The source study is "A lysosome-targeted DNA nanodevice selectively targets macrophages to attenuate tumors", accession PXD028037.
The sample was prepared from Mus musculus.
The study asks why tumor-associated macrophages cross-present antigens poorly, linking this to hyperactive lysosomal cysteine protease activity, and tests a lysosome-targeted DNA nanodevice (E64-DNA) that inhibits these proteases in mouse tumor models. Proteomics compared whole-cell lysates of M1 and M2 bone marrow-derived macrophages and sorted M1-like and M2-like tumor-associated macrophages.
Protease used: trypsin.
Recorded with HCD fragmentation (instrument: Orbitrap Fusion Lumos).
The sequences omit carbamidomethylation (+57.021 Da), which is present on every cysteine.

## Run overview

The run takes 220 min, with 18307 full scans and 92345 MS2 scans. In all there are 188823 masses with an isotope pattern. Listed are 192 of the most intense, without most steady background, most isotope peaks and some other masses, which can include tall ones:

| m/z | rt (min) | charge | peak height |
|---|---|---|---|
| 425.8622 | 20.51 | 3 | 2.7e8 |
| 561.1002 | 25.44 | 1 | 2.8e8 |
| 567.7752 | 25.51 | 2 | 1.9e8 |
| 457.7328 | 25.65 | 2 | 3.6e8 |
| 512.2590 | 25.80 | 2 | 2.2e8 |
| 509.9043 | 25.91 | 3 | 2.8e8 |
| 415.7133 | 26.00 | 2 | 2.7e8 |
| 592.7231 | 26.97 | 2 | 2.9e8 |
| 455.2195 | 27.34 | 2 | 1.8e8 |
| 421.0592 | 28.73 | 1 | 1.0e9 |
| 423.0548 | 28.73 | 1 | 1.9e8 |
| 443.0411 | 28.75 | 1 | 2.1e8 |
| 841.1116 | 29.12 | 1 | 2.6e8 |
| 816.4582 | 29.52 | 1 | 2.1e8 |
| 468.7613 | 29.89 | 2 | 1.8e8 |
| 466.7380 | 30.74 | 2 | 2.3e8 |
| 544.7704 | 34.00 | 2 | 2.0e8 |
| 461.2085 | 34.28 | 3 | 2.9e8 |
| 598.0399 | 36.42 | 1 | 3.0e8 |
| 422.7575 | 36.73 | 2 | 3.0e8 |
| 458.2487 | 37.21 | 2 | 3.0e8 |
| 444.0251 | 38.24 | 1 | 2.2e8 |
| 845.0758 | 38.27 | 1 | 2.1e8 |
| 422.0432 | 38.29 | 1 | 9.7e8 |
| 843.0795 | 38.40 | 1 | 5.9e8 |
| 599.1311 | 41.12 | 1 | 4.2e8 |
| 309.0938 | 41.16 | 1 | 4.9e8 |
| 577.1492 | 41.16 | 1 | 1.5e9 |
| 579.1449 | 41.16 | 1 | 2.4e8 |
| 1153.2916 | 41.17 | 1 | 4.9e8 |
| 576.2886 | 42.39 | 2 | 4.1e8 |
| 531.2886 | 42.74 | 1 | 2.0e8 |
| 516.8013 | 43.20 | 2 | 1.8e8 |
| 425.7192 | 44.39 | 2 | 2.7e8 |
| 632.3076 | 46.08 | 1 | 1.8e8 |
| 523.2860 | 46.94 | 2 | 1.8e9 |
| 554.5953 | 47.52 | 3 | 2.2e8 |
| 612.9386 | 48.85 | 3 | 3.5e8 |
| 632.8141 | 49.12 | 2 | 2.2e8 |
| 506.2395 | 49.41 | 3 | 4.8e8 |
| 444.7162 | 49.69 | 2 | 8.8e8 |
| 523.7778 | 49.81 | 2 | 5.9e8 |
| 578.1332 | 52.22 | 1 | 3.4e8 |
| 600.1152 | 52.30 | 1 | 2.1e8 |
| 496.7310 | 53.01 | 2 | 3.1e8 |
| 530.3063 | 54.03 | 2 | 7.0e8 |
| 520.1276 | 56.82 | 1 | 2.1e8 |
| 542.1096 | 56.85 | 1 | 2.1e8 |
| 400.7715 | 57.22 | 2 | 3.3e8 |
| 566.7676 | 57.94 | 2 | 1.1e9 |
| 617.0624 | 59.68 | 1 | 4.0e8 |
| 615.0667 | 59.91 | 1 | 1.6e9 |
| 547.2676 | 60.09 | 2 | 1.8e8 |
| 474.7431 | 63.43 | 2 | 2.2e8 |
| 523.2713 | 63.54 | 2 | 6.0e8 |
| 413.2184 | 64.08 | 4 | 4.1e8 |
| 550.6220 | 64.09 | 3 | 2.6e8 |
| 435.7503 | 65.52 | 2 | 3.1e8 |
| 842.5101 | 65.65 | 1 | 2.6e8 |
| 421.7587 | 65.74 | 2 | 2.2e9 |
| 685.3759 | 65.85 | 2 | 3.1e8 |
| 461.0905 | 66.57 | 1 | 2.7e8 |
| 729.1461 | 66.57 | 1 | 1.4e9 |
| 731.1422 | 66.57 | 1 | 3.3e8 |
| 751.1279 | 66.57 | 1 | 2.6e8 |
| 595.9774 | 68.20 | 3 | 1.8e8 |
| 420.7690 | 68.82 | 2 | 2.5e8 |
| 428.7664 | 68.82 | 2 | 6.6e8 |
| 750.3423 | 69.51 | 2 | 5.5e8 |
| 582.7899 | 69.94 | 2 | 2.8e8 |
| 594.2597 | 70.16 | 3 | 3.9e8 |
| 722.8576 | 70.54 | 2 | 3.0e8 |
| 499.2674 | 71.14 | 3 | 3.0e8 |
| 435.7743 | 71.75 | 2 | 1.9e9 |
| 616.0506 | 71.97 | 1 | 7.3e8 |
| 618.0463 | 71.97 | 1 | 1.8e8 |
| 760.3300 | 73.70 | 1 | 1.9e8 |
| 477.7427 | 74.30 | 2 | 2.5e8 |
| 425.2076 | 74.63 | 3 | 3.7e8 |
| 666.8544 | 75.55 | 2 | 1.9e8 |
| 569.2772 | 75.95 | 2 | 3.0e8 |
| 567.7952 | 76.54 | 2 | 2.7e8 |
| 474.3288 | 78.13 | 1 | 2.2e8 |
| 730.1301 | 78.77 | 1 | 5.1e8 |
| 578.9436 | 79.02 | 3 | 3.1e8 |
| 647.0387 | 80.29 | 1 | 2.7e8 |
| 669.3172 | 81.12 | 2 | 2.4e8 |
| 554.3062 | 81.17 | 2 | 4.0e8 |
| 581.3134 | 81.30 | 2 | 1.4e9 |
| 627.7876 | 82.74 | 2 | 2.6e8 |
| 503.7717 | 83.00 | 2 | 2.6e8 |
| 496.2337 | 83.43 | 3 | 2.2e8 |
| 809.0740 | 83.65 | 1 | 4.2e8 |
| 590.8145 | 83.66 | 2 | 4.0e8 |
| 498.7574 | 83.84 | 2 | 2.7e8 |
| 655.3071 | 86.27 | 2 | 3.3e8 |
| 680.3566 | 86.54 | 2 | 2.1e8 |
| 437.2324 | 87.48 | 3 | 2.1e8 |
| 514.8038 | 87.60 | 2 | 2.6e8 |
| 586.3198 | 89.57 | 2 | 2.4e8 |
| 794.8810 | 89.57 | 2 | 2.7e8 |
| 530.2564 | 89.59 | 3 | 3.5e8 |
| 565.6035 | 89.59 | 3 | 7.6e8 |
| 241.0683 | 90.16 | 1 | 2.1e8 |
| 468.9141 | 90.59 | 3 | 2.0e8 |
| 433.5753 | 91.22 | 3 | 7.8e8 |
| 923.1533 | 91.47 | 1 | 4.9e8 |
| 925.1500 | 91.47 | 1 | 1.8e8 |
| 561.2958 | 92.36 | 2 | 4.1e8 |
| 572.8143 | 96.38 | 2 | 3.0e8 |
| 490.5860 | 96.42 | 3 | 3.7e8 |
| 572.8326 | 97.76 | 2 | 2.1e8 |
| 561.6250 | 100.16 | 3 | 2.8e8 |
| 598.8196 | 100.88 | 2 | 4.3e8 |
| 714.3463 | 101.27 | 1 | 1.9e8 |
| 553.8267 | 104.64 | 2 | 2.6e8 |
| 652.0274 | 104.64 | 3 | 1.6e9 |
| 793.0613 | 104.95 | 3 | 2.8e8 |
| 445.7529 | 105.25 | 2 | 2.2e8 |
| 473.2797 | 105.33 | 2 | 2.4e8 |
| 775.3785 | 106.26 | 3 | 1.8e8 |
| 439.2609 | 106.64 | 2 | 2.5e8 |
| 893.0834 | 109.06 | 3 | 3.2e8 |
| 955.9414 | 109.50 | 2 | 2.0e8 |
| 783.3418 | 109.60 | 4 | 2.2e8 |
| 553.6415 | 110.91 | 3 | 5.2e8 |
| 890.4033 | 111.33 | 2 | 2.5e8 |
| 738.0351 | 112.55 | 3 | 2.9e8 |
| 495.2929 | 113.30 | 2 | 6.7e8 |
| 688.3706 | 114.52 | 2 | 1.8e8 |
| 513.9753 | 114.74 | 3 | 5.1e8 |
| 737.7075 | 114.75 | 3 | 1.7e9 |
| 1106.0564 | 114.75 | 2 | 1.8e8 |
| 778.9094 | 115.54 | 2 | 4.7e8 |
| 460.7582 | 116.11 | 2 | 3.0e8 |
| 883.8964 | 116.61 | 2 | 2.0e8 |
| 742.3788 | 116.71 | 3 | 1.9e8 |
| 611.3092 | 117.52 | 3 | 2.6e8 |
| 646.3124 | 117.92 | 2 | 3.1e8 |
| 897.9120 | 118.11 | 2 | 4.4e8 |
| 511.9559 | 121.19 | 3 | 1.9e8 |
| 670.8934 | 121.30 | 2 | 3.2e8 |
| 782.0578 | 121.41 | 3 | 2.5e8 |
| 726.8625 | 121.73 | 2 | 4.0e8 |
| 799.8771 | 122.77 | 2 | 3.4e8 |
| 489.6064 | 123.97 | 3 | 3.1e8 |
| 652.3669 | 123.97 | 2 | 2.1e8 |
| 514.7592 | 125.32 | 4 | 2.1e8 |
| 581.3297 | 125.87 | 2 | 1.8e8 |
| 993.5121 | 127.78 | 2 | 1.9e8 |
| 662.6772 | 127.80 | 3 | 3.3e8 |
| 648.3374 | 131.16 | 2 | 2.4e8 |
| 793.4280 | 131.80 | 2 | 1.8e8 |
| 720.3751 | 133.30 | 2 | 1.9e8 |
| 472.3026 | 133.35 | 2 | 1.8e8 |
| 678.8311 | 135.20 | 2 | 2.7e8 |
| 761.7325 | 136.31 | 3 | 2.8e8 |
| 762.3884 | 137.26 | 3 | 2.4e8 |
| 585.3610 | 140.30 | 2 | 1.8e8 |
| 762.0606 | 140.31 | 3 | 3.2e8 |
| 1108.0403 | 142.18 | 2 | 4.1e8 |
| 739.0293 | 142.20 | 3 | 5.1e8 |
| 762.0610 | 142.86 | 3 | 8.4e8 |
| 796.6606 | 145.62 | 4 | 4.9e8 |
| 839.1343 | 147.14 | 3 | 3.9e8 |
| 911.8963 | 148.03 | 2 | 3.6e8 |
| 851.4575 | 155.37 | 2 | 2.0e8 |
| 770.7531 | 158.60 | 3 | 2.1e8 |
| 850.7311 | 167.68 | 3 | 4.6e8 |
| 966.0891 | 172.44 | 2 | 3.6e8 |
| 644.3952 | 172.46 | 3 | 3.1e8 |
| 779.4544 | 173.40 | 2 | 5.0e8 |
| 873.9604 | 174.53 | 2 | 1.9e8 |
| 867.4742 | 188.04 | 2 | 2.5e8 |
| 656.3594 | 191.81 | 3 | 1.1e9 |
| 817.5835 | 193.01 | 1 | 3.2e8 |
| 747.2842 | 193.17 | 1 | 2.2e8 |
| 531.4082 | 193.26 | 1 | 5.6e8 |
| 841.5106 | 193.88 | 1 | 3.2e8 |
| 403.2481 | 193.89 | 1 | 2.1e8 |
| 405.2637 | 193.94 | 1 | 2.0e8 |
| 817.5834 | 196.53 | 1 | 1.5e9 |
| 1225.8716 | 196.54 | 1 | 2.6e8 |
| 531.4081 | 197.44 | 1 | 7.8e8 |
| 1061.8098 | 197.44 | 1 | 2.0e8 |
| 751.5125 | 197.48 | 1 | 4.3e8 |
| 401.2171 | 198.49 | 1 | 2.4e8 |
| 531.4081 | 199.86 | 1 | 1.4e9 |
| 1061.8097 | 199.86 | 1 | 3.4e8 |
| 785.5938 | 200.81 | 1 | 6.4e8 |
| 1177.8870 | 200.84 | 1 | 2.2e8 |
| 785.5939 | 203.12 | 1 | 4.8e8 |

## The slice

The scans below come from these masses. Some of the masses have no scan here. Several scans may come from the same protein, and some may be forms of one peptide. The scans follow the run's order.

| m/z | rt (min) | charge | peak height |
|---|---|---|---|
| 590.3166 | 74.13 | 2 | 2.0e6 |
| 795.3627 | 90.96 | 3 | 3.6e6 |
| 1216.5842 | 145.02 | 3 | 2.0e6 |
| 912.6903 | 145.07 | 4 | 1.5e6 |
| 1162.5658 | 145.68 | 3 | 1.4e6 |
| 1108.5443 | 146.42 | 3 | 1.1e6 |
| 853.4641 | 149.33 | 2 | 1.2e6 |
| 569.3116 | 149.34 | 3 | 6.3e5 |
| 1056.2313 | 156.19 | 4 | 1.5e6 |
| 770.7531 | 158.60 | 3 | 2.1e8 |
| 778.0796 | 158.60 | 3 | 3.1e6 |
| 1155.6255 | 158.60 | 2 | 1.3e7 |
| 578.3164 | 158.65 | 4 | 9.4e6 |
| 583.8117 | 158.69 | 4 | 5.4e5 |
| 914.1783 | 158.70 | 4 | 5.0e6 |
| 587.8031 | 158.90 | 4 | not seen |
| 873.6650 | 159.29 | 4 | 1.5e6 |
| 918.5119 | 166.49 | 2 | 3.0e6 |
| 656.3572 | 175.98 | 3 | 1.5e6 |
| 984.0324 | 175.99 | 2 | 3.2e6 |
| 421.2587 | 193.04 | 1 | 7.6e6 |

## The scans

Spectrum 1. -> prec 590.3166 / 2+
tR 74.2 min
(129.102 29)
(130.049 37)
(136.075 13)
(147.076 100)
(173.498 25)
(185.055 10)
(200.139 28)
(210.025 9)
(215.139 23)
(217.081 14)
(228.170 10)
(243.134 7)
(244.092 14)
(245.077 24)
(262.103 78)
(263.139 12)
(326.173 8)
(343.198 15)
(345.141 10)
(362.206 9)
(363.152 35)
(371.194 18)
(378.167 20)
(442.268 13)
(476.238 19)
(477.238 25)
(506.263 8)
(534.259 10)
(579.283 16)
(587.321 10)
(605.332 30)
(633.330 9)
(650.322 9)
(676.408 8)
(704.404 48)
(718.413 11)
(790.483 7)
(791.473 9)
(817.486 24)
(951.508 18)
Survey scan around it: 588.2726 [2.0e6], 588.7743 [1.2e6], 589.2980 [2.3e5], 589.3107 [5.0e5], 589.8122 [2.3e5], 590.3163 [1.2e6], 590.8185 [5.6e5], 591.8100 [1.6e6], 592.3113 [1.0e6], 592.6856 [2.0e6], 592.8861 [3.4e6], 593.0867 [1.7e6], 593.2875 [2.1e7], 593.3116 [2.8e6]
Top hit: VKDVYVITDQ [confident]
Ions assigned: 130.049 -> y1-NH3, 136.075 -> imm(Y), 147.076 -> y1, 215.139 -> internal IT, 217.081 -> internal TD, 228.170 -> b2, 244.092 -> y2-H2O, 245.077 -> y2-NH3, 262.103 -> y2, 263.139 -> internal VY, 326.173 -> b3-NH3, 343.198 -> b3, 345.141 -> y3-H2O, 362.206 -> internal VYV, 363.152 -> y3, 378.167 -> internal DVY, 442.268 -> b4, 476.238 -> y4, 477.238 -> internal DVYV, 506.263 -> internal KDVY, 587.321 -> b5-H2O, 605.332 -> b5, 676.408 -> a6, 704.404 -> b6, 817.486 -> b7

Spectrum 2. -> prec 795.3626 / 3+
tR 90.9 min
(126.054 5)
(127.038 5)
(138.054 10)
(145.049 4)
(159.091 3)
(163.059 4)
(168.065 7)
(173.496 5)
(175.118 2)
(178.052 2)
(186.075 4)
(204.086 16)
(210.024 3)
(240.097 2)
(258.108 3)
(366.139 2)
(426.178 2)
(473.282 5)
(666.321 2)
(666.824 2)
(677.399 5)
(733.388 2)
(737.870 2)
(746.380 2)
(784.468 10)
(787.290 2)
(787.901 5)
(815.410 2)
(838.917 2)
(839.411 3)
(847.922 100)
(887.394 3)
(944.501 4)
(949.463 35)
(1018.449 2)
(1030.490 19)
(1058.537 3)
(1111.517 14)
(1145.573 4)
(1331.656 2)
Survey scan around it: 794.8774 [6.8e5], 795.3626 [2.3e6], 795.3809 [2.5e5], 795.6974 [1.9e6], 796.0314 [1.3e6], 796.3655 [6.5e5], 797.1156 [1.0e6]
Top hit: no reliable match

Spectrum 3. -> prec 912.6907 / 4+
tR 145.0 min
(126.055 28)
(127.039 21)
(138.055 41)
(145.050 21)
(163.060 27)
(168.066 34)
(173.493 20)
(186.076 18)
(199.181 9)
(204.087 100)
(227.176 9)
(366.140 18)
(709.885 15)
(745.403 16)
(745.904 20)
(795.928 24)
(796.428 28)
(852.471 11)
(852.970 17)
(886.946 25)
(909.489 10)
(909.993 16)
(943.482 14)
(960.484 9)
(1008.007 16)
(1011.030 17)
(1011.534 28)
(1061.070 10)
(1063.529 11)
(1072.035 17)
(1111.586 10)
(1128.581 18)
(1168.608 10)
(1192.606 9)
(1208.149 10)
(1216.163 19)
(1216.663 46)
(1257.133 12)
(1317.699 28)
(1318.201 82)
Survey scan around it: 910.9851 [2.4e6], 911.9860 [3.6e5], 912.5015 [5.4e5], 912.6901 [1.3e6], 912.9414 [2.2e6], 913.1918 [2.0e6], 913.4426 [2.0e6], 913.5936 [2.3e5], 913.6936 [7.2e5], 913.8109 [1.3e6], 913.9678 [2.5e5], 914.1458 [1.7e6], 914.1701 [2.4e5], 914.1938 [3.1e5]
Top hit: VSINTVN(+1216.42)LTAGPQVMEVTVFRR [fairly confident]
Ions assigned: 138.055 -> oxonium HexNAc fragment, 168.066 -> oxonium HexNAc-2H2O, 186.076 -> oxonium HexNAc-H2O, 204.087 -> oxonium HexNAc, 366.140 -> oxonium HexHexNAc, 709.885 -> y12²⁺, 745.403 -> y13²⁺, 745.904 -> y13²⁺+i, 795.928 -> y14²⁺, 796.428 -> y14²⁺+i, 852.471 -> y15²⁺, 852.970 -> y15²⁺+i, 909.489 -> y16²⁺, 909.993 -> y16²⁺+i, 1216.163 -> Y0²⁺, 1216.663 -> Y0²⁺+i, 1317.699 -> Y1²⁺, 1318.201 -> Y1²⁺+i

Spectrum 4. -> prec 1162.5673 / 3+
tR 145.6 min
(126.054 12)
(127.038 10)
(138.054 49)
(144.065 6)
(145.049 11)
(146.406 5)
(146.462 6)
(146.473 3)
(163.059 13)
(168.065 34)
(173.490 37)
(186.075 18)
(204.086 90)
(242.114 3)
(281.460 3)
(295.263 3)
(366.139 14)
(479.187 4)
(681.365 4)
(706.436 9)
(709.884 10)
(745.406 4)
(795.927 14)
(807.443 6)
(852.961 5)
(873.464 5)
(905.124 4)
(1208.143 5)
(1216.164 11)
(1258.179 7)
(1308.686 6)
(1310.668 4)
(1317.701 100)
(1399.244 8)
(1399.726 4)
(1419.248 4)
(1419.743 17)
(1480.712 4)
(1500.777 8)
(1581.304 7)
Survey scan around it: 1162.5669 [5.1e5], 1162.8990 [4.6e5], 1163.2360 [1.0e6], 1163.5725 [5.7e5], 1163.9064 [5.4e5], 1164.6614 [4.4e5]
Top hit: no confident match

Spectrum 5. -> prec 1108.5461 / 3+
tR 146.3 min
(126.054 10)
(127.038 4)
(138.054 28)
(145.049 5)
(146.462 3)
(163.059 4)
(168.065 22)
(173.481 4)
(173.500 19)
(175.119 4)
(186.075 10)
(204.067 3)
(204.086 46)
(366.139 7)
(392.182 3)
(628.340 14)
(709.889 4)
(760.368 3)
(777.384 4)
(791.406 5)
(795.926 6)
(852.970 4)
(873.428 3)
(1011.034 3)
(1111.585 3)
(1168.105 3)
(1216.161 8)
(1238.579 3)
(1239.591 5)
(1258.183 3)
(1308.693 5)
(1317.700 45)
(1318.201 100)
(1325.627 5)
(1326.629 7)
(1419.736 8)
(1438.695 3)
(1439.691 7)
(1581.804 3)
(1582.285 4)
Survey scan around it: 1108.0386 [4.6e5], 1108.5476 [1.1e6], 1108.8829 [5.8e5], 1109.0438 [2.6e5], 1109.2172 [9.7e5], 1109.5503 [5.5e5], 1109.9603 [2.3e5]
Top hit: none found

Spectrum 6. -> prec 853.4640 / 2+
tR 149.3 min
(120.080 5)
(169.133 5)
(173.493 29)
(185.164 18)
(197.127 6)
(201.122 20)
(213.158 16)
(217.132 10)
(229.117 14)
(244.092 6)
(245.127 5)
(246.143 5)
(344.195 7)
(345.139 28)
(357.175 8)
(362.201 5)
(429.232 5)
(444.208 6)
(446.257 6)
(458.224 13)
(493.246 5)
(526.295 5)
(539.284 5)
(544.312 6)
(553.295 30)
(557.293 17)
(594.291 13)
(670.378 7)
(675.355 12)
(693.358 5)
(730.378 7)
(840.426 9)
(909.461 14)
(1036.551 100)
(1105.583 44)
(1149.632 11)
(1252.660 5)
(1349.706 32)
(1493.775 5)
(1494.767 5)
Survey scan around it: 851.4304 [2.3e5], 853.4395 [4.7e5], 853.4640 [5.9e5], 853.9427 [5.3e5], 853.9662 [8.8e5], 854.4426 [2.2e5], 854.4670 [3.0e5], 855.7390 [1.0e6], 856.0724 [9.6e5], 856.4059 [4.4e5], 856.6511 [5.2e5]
Top hit: VITDQIPVFVTMSQK [confident]
Ions assigned: 120.080 -> imm(F), 169.133 -> internal PV-CO, 185.164 -> a2, 197.127 -> internal PV, 201.122 -> internal VT, 213.158 -> b2, 244.092 -> internal DQ, 344.195 -> y3-H2O, 345.139 -> internal TDQ, 357.175 -> internal DQI, 362.201 -> y3, 429.232 -> b4, 458.224 -> internal ITDQ, 493.246 -> y4, 539.284 -> b5-H2O, 544.312 -> internal PVFVT, 557.293 -> b5, 594.291 -> y5, 670.378 -> b6, 675.355 -> y6-H2O, 693.358 -> y6, 840.426 -> y7, 1036.551 -> y9, 1149.632 -> y10, 1493.775 -> y13, 1494.767 -> y13+i

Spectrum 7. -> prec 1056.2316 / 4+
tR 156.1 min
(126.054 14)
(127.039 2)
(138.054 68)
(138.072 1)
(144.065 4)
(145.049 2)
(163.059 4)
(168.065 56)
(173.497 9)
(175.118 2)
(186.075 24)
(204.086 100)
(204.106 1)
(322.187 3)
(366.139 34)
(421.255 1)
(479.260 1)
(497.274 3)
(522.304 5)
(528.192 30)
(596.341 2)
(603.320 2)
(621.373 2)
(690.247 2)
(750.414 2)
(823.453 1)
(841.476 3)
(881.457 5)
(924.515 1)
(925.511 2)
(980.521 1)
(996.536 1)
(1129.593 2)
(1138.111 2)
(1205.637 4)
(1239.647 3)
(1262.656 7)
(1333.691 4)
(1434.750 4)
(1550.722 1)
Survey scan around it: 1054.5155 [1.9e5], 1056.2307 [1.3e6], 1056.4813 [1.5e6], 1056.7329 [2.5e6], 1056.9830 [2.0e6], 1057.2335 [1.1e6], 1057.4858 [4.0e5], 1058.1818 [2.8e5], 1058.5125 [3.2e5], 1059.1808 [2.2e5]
Top hit: VSINTVN(+1946.69)LTAGPQVMEVTVFR [fairly confident]
Ions assigned: 138.054 -> oxonium HexNAc fragment, 144.065 -> oxonium HexNAc fragment, 168.065 -> oxonium HexNAc-2H2O, 175.118 -> y1, 186.075 -> oxonium HexNAc-H2O, 204.086 -> oxonium HexNAc, 322.187 -> y2, 366.139 -> oxonium HexHexNAc, 421.255 -> y3, 497.274 -> b5-H2O, 522.304 -> y4, 528.192 -> oxonium Hex2HexNAc, 596.341 -> b6-H2O, 603.320 -> y10²⁺, 621.373 -> y5, 750.414 -> y6, 841.476 -> b8, 881.457 -> y7, 924.515 -> b9-H2O, 980.521 -> y8, 996.536 -> b10-NH3, 1138.111 -> Y0²⁺, 1205.637 -> y10, 1239.647 -> Y1²⁺, 1262.656 -> y11, 1333.691 -> y12, 1434.750 -> y13

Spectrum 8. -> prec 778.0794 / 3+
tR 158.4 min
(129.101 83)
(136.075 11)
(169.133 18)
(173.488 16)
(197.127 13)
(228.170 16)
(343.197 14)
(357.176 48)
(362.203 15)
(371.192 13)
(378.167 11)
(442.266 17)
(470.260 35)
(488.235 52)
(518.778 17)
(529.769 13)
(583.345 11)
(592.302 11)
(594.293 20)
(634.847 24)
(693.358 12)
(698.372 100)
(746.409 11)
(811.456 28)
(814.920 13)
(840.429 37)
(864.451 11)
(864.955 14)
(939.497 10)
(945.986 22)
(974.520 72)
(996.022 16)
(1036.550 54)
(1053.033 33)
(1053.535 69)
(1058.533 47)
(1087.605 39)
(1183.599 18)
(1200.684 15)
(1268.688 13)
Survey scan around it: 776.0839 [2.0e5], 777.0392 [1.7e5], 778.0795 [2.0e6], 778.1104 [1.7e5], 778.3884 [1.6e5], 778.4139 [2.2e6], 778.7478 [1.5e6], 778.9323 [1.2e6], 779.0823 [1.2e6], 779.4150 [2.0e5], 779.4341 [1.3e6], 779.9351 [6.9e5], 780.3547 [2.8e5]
Relative to scan 6, this peptide measures about 626.30 Da heavier. The peaks in common include that scan's y3, y5, y6, y7 and y9. Moved by the same mass: that scan's b5 to 1183.599 (b10 here).
Top hit: VKDVYVITDQIPVFVTMSQK plus a sodium ion in place of a proton (+21.982 Da), site not determined [fairly confident]
Ions assigned: 129.101 -> y1-H2O, 136.075 -> imm(Y), 228.170 -> b2, 343.197 -> b3, 362.203 -> y3, 378.167 -> internal DVY, 442.266 -> b4, 518.778 -> y9²⁺, 592.302 -> b10²⁺, 594.293 -> y5, 693.358 -> y6, 814.920 -> y14²⁺, 840.429 -> y7, 864.451 -> y15²⁺, 864.955 -> y15²⁺+i, 939.497 -> y8, 945.986 -> y16²⁺, 1036.550 -> y9, 1053.033 -> y18²⁺, 1053.535 -> y18²⁺+i, 1183.599 -> b10

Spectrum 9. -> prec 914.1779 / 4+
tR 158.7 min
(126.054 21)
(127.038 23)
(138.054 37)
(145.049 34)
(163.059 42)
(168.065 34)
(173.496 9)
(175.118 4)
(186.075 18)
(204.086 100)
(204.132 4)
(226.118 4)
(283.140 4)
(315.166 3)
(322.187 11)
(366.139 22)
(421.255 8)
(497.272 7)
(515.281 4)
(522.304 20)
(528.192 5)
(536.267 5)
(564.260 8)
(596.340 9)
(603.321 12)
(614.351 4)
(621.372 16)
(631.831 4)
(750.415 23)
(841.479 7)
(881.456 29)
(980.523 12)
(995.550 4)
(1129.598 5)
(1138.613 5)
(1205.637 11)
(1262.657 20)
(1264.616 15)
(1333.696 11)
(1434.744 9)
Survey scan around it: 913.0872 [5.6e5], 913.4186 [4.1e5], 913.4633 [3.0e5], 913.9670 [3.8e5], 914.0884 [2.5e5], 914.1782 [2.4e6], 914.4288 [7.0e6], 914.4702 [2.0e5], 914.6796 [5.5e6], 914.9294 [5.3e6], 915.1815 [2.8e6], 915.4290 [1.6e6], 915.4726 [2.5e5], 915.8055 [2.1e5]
Top hit: no reliable match

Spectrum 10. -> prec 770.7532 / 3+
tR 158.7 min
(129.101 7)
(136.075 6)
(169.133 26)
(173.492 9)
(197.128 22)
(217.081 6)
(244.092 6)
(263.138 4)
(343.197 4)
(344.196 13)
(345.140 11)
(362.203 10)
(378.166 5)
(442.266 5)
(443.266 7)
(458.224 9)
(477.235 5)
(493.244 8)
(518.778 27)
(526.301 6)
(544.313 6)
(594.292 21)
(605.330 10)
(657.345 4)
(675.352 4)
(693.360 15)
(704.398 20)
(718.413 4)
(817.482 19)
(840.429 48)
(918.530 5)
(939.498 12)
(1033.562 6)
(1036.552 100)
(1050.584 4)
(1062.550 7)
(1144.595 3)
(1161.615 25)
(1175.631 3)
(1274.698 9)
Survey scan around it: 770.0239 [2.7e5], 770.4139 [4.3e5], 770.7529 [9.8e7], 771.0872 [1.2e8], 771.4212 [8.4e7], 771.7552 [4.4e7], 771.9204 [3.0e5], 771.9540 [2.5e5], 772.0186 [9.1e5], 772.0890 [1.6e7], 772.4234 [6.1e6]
Compared with scan 8, this peptide measures about 21.98 Da lighter. Recurring here: that scan's b4, y3, y5, y6, y7, y8, y9 and y9²⁺. Shifted by that mass: that scan's b10 to 1161.615.
Top hit: VKDVYVITDQIPVFVTMSQK [confident]
Ions assigned: 129.101 -> y1-H2O, 136.075 -> imm(Y), 169.133 -> internal PV-CO, 197.128 -> internal PV, 217.081 -> internal TD, 244.092 -> internal DQ, 263.138 -> internal VY, 343.197 -> b3, 344.196 -> y3-H2O, 345.140 -> internal TDQ, 362.203 -> y3, 378.166 -> internal DVY, 442.266 -> b4, 443.266 -> internal PVFV, 458.224 -> internal ITDQ, 477.235 -> internal DVYV, 493.244 -> y4, 518.778 -> y9²⁺, 544.313 -> internal PVFVT, 594.292 -> y5, 605.330 -> b5, 675.352 -> y6-H2O, 693.360 -> y6, 704.398 -> b6, 817.482 -> b7, 840.429 -> y7, 918.530 -> b8, 939.498 -> y8, 1033.562 -> b9, 1036.552 -> y9, 1144.595 -> b10-NH3, 1161.615 -> b10, 1274.698 -> b11

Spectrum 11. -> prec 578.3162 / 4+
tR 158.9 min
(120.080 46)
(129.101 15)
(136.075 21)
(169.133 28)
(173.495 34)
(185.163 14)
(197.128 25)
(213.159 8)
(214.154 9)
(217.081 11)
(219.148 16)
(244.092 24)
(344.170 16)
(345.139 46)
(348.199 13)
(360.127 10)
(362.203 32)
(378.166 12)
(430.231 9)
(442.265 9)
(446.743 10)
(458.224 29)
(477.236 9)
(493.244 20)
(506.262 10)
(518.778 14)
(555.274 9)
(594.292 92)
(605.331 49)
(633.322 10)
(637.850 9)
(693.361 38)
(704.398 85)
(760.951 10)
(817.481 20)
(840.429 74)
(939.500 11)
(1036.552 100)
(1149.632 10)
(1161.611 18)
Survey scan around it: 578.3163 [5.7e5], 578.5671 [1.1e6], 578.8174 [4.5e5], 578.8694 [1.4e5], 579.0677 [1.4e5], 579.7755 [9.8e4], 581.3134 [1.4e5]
The same neutral mass as scan 10, in a different charge state and at about the same time. The peaks in common include that scan's y3, y4, y5, y6, y7, y8, y9 and y9²⁺.
Top hit: VKDVYVITDQIPVFVTMSQK [confident]
Ions assigned: 120.080 -> imm(F), 129.101 -> y1-H2O, 136.075 -> imm(Y), 169.133 -> internal PV-CO, 185.163 -> internal VI-CO, 197.128 -> internal PV, 213.159 -> internal VI, 217.081 -> internal TD, 244.092 -> internal DQ, 345.139 -> internal TDQ, 362.203 -> y3, 378.166 -> internal DVY, 442.265 -> b4, 458.224 -> internal ITDQ, 477.236 -> internal DVYV, 493.244 -> y4, 506.262 -> internal KDVY, 518.778 -> y9²⁺, 594.292 -> y5, 605.331 -> b5, 637.850 -> b11²⁺, 693.361 -> y6, 704.398 -> b6, 817.481 -> b7, 840.429 -> y7, 939.500 -> y8, 1036.552 -> y9, 1149.632 -> y10, 1161.611 -> b10

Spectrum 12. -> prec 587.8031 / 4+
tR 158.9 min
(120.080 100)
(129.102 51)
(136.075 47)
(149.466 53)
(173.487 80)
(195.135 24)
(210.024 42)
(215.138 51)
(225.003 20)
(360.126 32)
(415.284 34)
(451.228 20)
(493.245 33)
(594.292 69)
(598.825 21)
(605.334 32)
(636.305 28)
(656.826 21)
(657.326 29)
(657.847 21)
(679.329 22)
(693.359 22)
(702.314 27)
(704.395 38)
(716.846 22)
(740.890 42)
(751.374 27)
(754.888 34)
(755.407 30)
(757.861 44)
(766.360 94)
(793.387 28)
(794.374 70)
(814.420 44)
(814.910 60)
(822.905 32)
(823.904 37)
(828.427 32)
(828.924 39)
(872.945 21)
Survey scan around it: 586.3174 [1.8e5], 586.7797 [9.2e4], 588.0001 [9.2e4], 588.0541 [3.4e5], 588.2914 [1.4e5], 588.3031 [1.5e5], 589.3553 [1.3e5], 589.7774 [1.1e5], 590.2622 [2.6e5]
Top hit: VKDVYVITDQIPVFVTMSQK with a calcium ion in place of two protons (+37.947 Da) (unlocalised) [tentative]
Ions assigned: 120.080 -> imm(F), 129.102 -> y1-H2O, 136.075 -> imm(Y), 493.245 -> y4, 594.292 -> y5, 605.334 -> b5, 656.826 -> b11²⁺, 657.326 -> b11²⁺+i, 693.359 -> y6, 704.395 -> b6, 754.888 -> b13²⁺, 766.360 -> y13²⁺, 822.905 -> y14²⁺, 828.427 -> b14²⁺, 828.924 -> b14²⁺+i

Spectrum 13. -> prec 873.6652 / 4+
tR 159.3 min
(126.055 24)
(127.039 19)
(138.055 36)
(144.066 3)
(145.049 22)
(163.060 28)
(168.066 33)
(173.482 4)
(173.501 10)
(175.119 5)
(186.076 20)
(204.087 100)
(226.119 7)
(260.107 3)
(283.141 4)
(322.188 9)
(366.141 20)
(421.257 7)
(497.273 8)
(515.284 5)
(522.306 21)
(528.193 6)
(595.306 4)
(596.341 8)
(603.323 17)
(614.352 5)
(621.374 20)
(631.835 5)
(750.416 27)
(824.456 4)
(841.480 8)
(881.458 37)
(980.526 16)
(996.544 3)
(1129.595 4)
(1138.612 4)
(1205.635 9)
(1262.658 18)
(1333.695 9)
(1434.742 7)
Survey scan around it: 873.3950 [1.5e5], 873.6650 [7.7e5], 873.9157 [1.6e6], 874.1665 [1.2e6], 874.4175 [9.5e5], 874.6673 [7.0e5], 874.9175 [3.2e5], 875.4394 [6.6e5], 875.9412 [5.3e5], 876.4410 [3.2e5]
Top hit: no peptide assigned

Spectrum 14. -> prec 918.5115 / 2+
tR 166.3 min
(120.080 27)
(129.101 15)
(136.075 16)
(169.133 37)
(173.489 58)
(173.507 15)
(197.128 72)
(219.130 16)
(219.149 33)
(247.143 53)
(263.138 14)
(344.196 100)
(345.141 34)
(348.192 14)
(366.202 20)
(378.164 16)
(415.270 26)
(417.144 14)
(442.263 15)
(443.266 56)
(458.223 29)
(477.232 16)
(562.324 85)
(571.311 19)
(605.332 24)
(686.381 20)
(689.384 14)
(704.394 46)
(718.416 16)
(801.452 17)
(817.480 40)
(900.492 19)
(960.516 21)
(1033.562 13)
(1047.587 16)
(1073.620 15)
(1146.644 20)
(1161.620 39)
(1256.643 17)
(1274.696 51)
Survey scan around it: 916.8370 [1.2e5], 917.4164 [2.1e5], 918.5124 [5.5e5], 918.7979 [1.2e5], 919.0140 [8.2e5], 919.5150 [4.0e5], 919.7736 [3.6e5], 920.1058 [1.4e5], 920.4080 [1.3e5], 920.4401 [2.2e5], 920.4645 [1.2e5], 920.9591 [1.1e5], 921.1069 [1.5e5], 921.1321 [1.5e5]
Against scan 11, the neutral mass is about 474.23 Da lighter. Recurring here: scan 11's b4, b5, b6, b7 and b10. Moved by the same mass: that scan's y6 to 219.130 (y2 here), y7 to 366.202 (y3 here), y9 to 562.324 (y5 here).
Top hit: VKDVYVITDQIPVFVT [confident]
Ions assigned: 120.080 -> imm(F), 136.075 -> imm(Y), 219.130 -> y2, 344.196 -> internal PVF, 345.141 -> internal TDQ, 348.192 -> y3-H2O, 366.202 -> y3, 378.164 -> internal DVY, 442.263 -> b4, 443.266 -> internal PVFV, 458.223 -> internal ITDQ, 477.232 -> internal DVYV, 562.324 -> y5, 605.332 -> b5, 686.381 -> b12²⁺, 704.394 -> b6, 817.480 -> b7, 900.492 -> y8-H2O, 1033.562 -> b9, 1161.620 -> b10, 1274.696 -> b11

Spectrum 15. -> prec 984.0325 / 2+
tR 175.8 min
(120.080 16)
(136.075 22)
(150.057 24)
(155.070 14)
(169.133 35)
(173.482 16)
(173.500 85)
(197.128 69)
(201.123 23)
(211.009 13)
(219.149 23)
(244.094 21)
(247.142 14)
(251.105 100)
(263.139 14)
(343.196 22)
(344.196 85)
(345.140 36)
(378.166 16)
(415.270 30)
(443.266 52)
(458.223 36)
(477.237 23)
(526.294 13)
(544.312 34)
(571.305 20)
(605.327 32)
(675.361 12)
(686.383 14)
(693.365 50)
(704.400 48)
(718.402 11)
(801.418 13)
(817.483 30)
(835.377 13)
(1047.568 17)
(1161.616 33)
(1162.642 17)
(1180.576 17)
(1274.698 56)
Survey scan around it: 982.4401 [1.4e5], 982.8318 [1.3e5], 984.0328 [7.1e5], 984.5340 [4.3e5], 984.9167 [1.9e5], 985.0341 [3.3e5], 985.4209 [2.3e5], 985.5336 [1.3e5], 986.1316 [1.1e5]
Relative to scan 14, this peptide measures about 131.04 Da heavier. Shared peaks include that scan's b5, b6, b7, b10, b11 and b12²⁺. Shifted by that mass: scan 14's y5 to 693.365 (y6 here).
Top hit: VKDVYVITDQIPVFVTM [confident]
Ions assigned: 120.080 -> imm(F), 136.075 -> imm(Y), 150.057 -> y1, 251.105 -> y2, 343.196 -> b3, 344.196 -> internal PVF, 345.140 -> internal TDQ, 378.166 -> internal DVY, 443.266 -> internal PVFV, 458.223 -> internal ITDQ, 477.237 -> internal DVYV, 544.312 -> internal PVFVT, 605.327 -> b5, 675.361 -> y6-H2O, 686.383 -> b12²⁺, 693.365 -> y6, 704.400 -> b6, 817.483 -> b7, 1161.616 -> b10, 1274.698 -> b11

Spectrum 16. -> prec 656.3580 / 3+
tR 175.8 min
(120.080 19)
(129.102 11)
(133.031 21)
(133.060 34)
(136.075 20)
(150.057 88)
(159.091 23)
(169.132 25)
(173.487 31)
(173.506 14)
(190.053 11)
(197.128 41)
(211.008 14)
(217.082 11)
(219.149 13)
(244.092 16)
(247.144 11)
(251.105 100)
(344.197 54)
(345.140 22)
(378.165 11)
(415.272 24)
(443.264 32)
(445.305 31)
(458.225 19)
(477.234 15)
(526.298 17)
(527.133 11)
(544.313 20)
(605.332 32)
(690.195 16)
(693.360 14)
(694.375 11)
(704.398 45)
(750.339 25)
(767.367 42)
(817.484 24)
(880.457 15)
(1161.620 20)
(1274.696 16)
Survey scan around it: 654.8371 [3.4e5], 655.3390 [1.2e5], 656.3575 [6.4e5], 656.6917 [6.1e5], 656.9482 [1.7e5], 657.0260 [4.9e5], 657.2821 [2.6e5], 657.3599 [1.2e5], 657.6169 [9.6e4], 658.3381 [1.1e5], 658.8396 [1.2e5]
The same neutral mass as scan 15, in a different charge state and at about the same time. Shared peaks include that scan's b5, b6, b7, b10, b11, y1, y2 and y6.
Top hit: VKDVYVITDQIPVFVTM [fairly confident]
Ions assigned: 120.080 -> imm(F), 136.075 -> imm(Y), 150.057 -> y1, 251.105 -> y2, 344.197 -> internal PVF, 345.140 -> internal TDQ, 378.165 -> internal DVY, 443.264 -> internal PVFV, 458.225 -> internal ITDQ, 477.234 -> internal DVYV, 544.313 -> internal PVFVT, 605.332 -> b5, 693.360 -> y6, 704.398 -> b6, 817.484 -> b7, 1161.620 -> b10, 1274.696 -> b11

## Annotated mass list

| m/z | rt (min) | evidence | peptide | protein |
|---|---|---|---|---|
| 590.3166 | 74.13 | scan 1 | VKDVYVITDQ | Gpnmb |
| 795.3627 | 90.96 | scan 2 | unlabelled | - |
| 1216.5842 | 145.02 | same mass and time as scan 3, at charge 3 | VSINTVN(+1216.42)LTAGPQVMEVTVFRR | Gpnmb |
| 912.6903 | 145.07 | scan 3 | VSINTVN(+1216.42)LTAGPQVMEVTVFRR | Gpnmb |
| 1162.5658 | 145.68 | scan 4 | unlabelled | - |
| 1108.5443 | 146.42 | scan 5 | unlabelled | - |
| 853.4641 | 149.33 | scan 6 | VITDQIPVFVTMSQK | Gpnmb |
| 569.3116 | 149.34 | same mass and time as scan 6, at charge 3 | VITDQIPVFVTMSQK | Gpnmb |
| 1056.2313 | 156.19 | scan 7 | VSINTVN(+1946.69)LTAGPQVMEVTVFR | Gpnmb |
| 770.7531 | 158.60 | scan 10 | VKDVYVITDQIPVFVTMSQK | Gpnmb |
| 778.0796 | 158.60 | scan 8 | VKDVYVITDQIPVFVTMSQK + a sodium ion in place of a proton (+21.982 Da) (site open) | Gpnmb |
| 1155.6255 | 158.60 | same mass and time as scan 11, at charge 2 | VKDVYVITDQIPVFVTMSQK | Gpnmb |
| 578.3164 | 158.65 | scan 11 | VKDVYVITDQIPVFVTMSQK | Gpnmb |
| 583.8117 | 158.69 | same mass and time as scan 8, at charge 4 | VKDVYVITDQIPVFVTMSQK with a sodium ion in place of a proton (+21.982 Da) (unlocalised) | Gpnmb |
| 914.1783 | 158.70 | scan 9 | unlabelled | - |
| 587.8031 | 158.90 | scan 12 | VKDVYVITDQIPVFVTMSQK + a calcium ion in place of two protons (+37.947 Da) (site open) (only a guess) | Gpnmb, if the peptide is right |
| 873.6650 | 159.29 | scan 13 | unlabelled | - |
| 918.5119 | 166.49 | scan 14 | VKDVYVITDQIPVFVT | Gpnmb |
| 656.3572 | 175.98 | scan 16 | VKDVYVITDQIPVFVTM | Gpnmb |
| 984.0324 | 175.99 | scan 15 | VKDVYVITDQIPVFVTM | Gpnmb |
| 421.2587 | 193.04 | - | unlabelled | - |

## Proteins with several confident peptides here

- Scans 1, 3, 6, 7, 8, 10, 11, 14, 15 and 16: 7 peptides of Transmembrane glycoprotein NMB (Gpnmb, Q99P91). These scans cover residues 194-215 and 226-245 of its 574 residues. Scan 12 may belong here too.